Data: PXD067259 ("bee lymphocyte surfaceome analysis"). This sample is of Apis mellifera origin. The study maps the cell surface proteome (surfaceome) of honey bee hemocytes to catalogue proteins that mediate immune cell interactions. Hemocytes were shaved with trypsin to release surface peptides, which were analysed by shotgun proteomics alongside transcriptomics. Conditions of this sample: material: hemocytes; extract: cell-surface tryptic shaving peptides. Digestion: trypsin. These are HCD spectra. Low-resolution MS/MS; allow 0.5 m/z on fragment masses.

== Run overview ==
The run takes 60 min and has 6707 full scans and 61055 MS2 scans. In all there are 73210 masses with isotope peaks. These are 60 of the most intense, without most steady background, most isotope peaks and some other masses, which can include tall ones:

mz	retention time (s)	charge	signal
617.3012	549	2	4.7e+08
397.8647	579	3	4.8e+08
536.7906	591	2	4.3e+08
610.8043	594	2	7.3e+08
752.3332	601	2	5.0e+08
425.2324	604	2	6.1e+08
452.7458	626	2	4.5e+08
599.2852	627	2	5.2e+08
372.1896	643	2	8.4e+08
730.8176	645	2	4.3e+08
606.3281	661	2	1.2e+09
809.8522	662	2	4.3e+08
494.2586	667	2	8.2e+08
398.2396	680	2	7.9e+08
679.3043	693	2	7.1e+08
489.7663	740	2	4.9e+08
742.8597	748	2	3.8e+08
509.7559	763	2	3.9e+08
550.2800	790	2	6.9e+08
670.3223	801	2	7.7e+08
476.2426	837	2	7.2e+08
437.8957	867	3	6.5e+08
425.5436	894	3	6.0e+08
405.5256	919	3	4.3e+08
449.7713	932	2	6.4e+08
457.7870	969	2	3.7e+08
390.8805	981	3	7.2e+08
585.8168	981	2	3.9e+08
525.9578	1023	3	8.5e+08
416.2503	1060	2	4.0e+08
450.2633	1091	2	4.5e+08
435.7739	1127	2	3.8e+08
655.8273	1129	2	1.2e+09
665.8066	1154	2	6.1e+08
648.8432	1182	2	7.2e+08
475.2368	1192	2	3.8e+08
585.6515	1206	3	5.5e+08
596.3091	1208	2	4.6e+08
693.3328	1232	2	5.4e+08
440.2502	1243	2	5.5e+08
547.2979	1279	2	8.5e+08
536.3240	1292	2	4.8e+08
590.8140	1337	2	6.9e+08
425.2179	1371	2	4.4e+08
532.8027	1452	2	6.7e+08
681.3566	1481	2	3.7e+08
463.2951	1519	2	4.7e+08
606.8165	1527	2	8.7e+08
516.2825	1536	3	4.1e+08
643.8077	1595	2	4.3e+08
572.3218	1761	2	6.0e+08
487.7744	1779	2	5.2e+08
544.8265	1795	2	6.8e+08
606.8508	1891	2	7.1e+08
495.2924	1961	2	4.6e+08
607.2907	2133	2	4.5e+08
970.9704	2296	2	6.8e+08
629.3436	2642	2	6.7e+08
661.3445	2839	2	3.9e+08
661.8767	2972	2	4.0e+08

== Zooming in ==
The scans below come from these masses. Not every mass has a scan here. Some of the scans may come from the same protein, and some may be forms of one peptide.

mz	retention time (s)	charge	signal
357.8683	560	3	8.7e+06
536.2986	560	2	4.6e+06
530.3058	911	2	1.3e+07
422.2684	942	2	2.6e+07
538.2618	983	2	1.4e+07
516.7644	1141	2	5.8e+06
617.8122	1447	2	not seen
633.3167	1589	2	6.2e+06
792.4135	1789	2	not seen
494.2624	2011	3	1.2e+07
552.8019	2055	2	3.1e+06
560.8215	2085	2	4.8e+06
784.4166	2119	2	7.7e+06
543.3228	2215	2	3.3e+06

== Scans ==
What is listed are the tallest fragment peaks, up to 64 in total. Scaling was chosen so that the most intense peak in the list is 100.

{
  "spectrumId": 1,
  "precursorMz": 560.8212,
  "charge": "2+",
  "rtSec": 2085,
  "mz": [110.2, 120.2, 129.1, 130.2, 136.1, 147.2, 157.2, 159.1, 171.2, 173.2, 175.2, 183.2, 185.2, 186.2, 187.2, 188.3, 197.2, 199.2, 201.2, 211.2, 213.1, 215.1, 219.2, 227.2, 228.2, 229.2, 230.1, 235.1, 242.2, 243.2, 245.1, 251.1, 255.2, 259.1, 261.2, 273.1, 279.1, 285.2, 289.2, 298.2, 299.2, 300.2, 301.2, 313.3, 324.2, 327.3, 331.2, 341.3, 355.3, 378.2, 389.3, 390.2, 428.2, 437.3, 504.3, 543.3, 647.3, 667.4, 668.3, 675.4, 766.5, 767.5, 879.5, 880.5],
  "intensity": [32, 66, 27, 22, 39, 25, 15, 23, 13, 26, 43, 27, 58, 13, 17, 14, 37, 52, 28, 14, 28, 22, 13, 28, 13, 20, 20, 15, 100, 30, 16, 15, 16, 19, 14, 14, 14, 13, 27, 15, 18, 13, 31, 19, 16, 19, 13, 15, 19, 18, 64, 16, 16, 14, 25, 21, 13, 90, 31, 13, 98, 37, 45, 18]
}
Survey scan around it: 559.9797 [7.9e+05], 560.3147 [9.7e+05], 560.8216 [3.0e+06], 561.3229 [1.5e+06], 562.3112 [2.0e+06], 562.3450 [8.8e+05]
Sequences that fit: unassigned

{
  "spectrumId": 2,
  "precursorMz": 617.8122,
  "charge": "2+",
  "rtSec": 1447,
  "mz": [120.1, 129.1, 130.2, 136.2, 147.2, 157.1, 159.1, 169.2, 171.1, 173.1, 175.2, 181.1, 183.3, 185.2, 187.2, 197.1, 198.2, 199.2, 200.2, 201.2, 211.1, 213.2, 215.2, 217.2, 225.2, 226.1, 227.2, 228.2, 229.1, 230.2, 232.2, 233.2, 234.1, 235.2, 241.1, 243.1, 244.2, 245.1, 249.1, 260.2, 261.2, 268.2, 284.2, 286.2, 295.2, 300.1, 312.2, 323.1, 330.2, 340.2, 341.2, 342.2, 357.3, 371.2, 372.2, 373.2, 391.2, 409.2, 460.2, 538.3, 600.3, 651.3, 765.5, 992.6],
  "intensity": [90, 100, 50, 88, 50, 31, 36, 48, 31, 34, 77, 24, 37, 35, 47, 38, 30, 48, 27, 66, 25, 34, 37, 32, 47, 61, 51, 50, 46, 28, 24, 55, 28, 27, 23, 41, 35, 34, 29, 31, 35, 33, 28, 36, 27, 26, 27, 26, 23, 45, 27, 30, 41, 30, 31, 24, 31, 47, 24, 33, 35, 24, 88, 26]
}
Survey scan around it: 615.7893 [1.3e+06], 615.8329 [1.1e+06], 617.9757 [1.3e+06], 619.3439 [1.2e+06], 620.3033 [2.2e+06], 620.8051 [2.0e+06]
Sequences that fit: {"QNNINIESFR": "secure, 99%"}
Protein: Nondiscriminating glutamyl-tRNA synthetase EARS2, mitochondrial (LOC411707, A0A7M7MPD5)
Fragment assignments: Imm-F = 120.1, y1-H2O = 157.1, y1 = 175.2, a2 = 215.2, b2-H2O = 225.2, b2-NH3 = 226.1, b2 = 243.1, b3-NH3 = 340.2, b3 = 357.3, y3 = 409.2, y4 = 538.3, y5 = 651.3, y6 = 765.5, y8 = 992.6

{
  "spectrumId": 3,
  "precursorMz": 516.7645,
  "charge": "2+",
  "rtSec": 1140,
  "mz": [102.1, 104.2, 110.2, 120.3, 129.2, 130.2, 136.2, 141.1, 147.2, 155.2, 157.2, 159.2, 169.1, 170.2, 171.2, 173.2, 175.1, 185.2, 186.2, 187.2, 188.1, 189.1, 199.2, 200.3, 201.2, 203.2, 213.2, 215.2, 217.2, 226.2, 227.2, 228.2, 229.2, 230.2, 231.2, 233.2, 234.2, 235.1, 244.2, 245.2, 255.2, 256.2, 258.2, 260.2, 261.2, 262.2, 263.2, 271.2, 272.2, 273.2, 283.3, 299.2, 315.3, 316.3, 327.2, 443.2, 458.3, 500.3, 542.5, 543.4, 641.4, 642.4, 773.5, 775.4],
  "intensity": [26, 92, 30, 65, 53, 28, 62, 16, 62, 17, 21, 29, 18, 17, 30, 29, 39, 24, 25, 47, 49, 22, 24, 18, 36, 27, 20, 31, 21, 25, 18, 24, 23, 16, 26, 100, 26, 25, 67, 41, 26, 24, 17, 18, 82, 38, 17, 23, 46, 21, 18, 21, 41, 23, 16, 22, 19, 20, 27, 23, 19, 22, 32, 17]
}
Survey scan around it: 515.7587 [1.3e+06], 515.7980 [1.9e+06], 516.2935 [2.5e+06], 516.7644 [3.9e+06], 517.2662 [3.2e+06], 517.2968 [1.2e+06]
Sequences that fit: {"MEMVVQAPK": "secure, 99%"}
Protein: Pyruvate carboxylase (412876, A0A7M7H120)
Fragment assignments: y1-H2O = 129.2, y1 = 147.2, y2-H2O = 226.2, a2 = 233.2, y2 = 244.2, b2 = 261.2, y3 = 315.3, y4 = 443.2, y5 = 542.5, y6 = 641.4

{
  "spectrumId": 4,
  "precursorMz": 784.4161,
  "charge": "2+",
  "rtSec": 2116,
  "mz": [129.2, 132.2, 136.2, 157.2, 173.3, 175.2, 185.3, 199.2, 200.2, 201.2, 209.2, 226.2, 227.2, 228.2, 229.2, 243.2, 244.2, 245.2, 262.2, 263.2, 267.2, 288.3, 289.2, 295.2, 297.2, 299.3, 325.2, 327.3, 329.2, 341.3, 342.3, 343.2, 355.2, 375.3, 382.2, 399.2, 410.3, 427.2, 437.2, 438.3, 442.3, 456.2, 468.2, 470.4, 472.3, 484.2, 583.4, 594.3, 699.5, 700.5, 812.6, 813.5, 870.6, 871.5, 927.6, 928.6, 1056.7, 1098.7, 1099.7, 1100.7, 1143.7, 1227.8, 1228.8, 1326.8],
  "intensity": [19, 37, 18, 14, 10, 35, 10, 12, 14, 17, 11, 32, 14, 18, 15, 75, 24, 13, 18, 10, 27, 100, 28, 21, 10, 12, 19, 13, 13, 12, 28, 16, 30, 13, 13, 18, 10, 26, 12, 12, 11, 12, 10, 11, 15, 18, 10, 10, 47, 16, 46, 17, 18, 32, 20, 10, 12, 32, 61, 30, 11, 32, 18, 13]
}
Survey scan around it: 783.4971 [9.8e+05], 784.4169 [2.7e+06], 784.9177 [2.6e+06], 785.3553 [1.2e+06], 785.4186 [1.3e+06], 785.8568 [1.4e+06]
Sequences that fit: {"NQVGAPMPGTVIDIR": "secure, 99%"}
Protein: Pyruvate carboxylase (412876, A0A7M7H120)
Fragment assignments: y1-H2O = 157.2, y1 = 175.2, b2-NH3 = 226.2, b2 = 243.2, y2 = 288.3, b3-NH3 = 325.2, b3 = 342.3, b4-NH3 = 382.2, b4 = 399.2, a5 = 442.3, b5 = 470.4, y6-NH3 = 699.5, y6-NH3 M+1 = 700.5, y8 = 870.6, y10 = 1098.7

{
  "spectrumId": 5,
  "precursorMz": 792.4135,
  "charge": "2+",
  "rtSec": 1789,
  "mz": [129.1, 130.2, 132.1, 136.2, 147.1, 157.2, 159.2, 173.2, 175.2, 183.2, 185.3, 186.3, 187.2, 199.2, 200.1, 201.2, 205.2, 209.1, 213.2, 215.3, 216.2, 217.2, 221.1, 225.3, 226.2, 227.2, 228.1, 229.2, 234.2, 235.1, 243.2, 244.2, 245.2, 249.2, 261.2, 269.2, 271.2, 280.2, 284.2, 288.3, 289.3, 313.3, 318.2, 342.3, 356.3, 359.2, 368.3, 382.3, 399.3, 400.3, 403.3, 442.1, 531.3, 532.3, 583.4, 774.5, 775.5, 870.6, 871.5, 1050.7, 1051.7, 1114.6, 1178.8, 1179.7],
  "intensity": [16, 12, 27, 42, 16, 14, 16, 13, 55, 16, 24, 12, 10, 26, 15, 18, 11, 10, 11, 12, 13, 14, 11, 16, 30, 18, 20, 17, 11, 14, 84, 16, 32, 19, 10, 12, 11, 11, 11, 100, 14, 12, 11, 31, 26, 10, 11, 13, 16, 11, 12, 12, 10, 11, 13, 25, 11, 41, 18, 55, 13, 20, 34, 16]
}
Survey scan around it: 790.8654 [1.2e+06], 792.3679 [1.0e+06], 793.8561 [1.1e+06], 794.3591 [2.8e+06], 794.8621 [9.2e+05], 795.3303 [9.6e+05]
Relative to scan 4, the neutral mass is about 15.99 Da heavier. The peaks in common include that scan's b2, b3, b4, y1, y2 and y8. Moved by the same mass: scan 4's y10 to 1114.6.
Sequences that fit: {"NQVGAPM[Oxidation]PGTVIDIR": "secure, 99%"}
Protein: Pyruvate carboxylase (412876, A0A7M7H120)
Fragment assignments: y1-H2O = 157.2, y1 = 175.2, b2-NH3 = 226.2, b2 = 243.2, y2-NH3 = 271.2, y2 = 288.3, b3 = 342.3, b4-NH3 = 382.3, b4 = 399.3, y3 = 403.3, y8 = 870.6, y8 M+1 = 871.5, y10 = 1114.6

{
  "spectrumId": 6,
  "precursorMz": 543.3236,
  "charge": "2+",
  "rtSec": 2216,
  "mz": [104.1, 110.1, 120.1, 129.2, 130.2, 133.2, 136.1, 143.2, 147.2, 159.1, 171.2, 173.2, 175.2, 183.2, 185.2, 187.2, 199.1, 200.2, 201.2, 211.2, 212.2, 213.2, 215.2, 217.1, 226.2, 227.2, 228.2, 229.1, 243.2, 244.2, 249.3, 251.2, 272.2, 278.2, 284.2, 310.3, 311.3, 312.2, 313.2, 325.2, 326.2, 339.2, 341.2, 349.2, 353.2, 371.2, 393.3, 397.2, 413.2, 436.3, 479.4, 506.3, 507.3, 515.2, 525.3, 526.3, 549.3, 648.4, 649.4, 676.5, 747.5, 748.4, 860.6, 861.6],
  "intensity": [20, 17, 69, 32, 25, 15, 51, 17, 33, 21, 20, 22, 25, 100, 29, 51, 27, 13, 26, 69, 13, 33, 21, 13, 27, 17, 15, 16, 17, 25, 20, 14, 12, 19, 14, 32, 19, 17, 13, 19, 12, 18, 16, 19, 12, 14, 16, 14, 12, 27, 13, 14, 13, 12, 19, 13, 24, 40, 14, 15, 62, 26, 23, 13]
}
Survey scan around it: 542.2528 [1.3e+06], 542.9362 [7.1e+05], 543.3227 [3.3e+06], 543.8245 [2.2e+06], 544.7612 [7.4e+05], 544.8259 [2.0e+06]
Sequences that fit: {"GAPLVVLSAMK": "secure, 99%"}
Protein: Pyruvate carboxylase (412876, A0A7M7H120)
Fragment assignments: Imm-M = 104.1, b2 or y1-H2O = 129.2, y1 = 147.2, b3 = 226.2, y2 = 278.2, b4 = 339.2, y3 = 349.2, y4 = 436.3, y9²⁺ = 479.4, y5 = 549.3, y6 = 648.4, y6 M+1 = 649.4, y7 = 747.5, y7 M+1 = 748.4, y8 = 860.6, y8 M+1 = 861.6

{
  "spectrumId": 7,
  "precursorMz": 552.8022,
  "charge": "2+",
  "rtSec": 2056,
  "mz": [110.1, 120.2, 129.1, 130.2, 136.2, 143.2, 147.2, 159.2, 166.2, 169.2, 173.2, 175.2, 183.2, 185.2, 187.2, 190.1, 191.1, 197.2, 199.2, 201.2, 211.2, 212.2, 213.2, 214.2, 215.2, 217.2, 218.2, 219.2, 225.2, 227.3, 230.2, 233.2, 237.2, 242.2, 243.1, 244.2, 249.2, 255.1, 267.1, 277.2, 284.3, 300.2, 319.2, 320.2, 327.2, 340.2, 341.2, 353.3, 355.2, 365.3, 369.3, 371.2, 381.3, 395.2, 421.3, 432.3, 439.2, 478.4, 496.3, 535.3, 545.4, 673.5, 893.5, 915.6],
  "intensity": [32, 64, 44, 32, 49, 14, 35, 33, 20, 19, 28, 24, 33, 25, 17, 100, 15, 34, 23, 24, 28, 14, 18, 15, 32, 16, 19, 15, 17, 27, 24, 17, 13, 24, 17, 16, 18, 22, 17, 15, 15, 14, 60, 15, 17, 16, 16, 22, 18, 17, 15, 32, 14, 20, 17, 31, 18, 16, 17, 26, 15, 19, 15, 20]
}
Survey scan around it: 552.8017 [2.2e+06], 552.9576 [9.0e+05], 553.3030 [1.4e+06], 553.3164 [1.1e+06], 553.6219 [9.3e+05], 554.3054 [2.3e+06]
Sequences that fit: {"[Acetyl]-M[Oxidation]EIQILTAK": "secure, 99%"}
Protein: very-long-chain enoyl-CoA reductase (725146, A0A7M7FYX1)
Fragment assignments: y1-H2O = 129.1, y1 = 147.2, b1 = 190.1, y2-NH3 = 201.2, y2 = 218.2, y3 = 319.2, y4 = 432.3, y5 = 545.4, y6 = 673.5, y8 = 915.6

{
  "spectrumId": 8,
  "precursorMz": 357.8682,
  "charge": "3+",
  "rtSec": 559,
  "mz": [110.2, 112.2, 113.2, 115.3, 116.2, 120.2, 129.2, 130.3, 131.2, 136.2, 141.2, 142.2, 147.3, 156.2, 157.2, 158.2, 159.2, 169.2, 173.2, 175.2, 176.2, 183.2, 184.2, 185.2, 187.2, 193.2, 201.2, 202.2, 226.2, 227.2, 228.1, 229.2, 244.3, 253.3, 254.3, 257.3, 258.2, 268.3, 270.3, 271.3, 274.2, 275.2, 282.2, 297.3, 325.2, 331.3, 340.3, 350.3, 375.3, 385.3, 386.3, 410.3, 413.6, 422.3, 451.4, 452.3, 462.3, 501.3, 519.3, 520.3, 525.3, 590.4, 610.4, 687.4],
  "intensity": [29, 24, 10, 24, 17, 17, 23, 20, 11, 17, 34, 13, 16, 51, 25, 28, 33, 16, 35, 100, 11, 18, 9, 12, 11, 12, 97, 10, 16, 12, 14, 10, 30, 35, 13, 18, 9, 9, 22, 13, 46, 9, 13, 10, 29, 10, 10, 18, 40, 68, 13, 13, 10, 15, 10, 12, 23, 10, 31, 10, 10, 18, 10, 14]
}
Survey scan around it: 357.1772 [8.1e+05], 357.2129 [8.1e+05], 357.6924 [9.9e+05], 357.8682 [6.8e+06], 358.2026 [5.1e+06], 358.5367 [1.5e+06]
Sequences that fit: {"DLRPAGSTVR": "secure, 99%"}
Protein: very-long-chain enoyl-CoA reductase (725146, A0A7M7FYX1)
Fragment assignments: y1-NH3 = 158.2, y1 = 175.2, b3²⁺ = 193.2, a2 = 201.2, y2 = 274.2, y3 = 375.3, b3 = 385.3, b3 M+1 = 386.3, y8²⁺ = 422.3, y4 = 462.3, y5 = 519.3, y5 M+1 = 520.3, y6 = 590.4, b6 = 610.4, y7 = 687.4

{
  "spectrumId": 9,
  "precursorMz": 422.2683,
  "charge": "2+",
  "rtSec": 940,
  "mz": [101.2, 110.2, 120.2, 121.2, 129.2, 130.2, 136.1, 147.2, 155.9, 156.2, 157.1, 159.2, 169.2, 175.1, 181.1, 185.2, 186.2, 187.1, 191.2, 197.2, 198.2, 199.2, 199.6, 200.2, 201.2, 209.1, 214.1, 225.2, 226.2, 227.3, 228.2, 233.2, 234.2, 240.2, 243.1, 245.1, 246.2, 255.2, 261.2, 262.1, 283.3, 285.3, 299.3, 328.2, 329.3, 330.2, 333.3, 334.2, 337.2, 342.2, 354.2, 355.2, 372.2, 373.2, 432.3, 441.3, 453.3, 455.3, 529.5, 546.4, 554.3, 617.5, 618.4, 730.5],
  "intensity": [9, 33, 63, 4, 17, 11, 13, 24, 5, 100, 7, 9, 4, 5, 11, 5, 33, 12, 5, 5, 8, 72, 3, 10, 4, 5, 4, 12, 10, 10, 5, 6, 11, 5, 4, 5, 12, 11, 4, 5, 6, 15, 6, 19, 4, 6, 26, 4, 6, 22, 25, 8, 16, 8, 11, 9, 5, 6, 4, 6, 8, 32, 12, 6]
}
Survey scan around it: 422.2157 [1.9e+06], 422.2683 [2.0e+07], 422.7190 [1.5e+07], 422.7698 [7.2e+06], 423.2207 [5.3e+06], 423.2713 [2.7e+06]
Sequences that fit: {"LIANVSVK": "secure, 99%"}
Protein: very-long-chain enoyl-CoA reductase (725146, A0A7M7FYX1)
Fragment assignments: y1-H2O = 129.2, y1 = 147.2, a2 = 199.2, b2 = 227.3, y2 = 246.2, y3 = 333.3, y4 = 432.3, y5 = 546.4, y6 = 617.5, y6 M+1 = 618.4, y7 = 730.5

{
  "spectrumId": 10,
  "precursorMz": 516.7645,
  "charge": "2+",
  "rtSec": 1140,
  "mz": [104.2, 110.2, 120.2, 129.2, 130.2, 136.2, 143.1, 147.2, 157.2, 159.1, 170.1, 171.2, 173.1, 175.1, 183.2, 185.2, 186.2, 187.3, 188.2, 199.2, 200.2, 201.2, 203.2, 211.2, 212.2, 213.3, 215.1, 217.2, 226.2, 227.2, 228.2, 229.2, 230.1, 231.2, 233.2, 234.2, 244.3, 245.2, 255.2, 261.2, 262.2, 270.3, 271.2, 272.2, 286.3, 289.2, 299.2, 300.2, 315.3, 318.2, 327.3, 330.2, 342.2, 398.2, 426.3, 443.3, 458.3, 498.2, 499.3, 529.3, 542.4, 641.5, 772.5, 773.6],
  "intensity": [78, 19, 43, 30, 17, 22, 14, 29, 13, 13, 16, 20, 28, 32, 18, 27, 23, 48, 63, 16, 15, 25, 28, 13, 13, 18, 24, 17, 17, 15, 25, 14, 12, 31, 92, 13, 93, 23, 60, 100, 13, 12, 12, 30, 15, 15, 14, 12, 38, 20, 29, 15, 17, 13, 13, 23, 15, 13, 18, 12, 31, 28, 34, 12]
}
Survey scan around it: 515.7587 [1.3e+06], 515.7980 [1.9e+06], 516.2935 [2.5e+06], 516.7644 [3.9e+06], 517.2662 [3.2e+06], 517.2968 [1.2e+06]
The same precursor as scan 3 and at about the same time. The peaks in common include scan 3's b2, y1, y2, y3, y4, y5 and y6.
Sequences that fit: {"MEMVVQAPK": "secure, 99%"}
Protein: Pyruvate carboxylase (412876, A0A7M7H120)
Fragment assignments: y1-H2O = 129.2, y1 = 147.2, a2 = 233.2, y2 = 244.3, b2 = 261.2, y3 = 315.3, y4-NH3 = 426.3, y4 = 443.3, y5 = 542.4, y6 = 641.5, y7 = 772.5, y7 M+1 = 773.6

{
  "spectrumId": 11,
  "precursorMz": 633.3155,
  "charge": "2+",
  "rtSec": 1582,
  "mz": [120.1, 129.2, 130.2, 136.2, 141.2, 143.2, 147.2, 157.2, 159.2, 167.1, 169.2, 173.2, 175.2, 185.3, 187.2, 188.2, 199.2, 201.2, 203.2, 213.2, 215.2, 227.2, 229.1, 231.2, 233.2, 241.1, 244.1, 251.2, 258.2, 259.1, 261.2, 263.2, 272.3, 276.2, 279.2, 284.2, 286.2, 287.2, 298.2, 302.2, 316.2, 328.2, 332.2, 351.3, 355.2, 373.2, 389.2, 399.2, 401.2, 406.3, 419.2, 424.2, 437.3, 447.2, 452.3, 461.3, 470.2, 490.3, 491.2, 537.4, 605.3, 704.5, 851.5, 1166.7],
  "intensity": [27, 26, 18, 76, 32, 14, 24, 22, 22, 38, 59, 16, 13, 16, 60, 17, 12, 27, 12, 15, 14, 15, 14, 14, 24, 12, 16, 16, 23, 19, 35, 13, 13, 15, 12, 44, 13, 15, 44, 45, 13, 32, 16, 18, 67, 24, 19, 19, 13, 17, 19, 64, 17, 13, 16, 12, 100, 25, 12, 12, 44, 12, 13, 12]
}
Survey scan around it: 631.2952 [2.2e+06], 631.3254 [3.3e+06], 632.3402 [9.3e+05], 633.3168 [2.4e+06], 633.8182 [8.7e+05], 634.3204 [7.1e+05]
Sequences that fit: {"VGEEFDVTIEK": "probable, 90%"}
Protein: Pyruvate carboxylase (412876, A0A7M7H120)
Fragment assignments: Imm-F = 120.1, a2 or y1-H2O = 129.2, y1 = 147.2, b2 = 157.2, a3 or y2-H2O = 258.2, y2 = 276.2, b3 = 286.2, y3 = 389.2, y4 = 490.3, y6 = 704.5, y7 = 851.5, y10 = 1166.7

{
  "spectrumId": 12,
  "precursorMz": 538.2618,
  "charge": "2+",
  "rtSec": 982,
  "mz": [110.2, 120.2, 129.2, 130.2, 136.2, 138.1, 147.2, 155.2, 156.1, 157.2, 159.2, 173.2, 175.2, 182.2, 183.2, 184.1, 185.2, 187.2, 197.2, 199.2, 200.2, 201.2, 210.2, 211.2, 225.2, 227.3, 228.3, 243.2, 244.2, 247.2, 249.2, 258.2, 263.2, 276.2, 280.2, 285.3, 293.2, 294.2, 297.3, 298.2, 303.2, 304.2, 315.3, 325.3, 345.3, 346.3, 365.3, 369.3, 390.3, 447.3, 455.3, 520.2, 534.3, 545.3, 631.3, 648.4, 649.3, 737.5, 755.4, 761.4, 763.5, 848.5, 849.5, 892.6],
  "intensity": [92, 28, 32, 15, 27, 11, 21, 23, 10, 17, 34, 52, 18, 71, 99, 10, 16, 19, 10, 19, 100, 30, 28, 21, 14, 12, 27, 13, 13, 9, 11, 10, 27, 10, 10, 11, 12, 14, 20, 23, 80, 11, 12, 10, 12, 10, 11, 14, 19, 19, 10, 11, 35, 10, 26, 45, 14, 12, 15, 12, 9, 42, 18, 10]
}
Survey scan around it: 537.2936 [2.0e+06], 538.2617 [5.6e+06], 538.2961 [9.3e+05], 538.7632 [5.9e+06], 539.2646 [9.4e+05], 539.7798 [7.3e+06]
Sequences that fit: not identified

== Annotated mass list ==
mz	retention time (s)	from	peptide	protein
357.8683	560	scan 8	DLRPAGSTVR	very-long-chain enoyl-CoA reductase (A0A7M7FYX1)
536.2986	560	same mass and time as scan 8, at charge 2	DLRPAGSTVR	very-long-chain enoyl-CoA reductase (A0A7M7FYX1)
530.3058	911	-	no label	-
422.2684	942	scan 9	LIANVSVK	very-long-chain enoyl-CoA reductase (A0A7M7FYX1)
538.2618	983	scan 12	no label	-
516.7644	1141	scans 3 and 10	MEMVVQAPK	Pyruvate carboxylase (A0A7M7H120)
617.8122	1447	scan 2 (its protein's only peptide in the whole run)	QNNINIESFR	Nondiscriminating glutamyl-tRNA synthetase EARS2, mitochondrial (A0A7M7MPD5) (rests on one peptide)
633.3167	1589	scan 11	VGEEFDVTIEK	Pyruvate carboxylase (A0A7M7H120)
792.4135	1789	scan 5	NQVGAPM[Oxidation]PGTVIDIR	Pyruvate carboxylase (A0A7M7H120)
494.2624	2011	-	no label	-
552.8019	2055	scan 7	[Acetyl]-M[Oxidation]EIQILTAK	very-long-chain enoyl-CoA reductase (A0A7M7FYX1)
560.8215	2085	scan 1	no label	-
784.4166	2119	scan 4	NQVGAPMPGTVIDIR	Pyruvate carboxylase (A0A7M7H120)
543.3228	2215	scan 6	GAPLVVLSAMK	Pyruvate carboxylase (A0A7M7H120)

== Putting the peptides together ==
- Scans 3, 4, 5, 6, 10 and 11: 4 peptides of Pyruvate carboxylase (412876, A0A7M7H120). These scans cover residues 1061-1071, 1128-1142 and 1152-1171 of its 1196 residues.
- Scans 7, 8 and 9: 3 peptides of very-long-chain enoyl-CoA reductase (725146, A0A7M7FYX1). These scans cover residues 1-9, 13-20 and 209-218 of its 300 residues.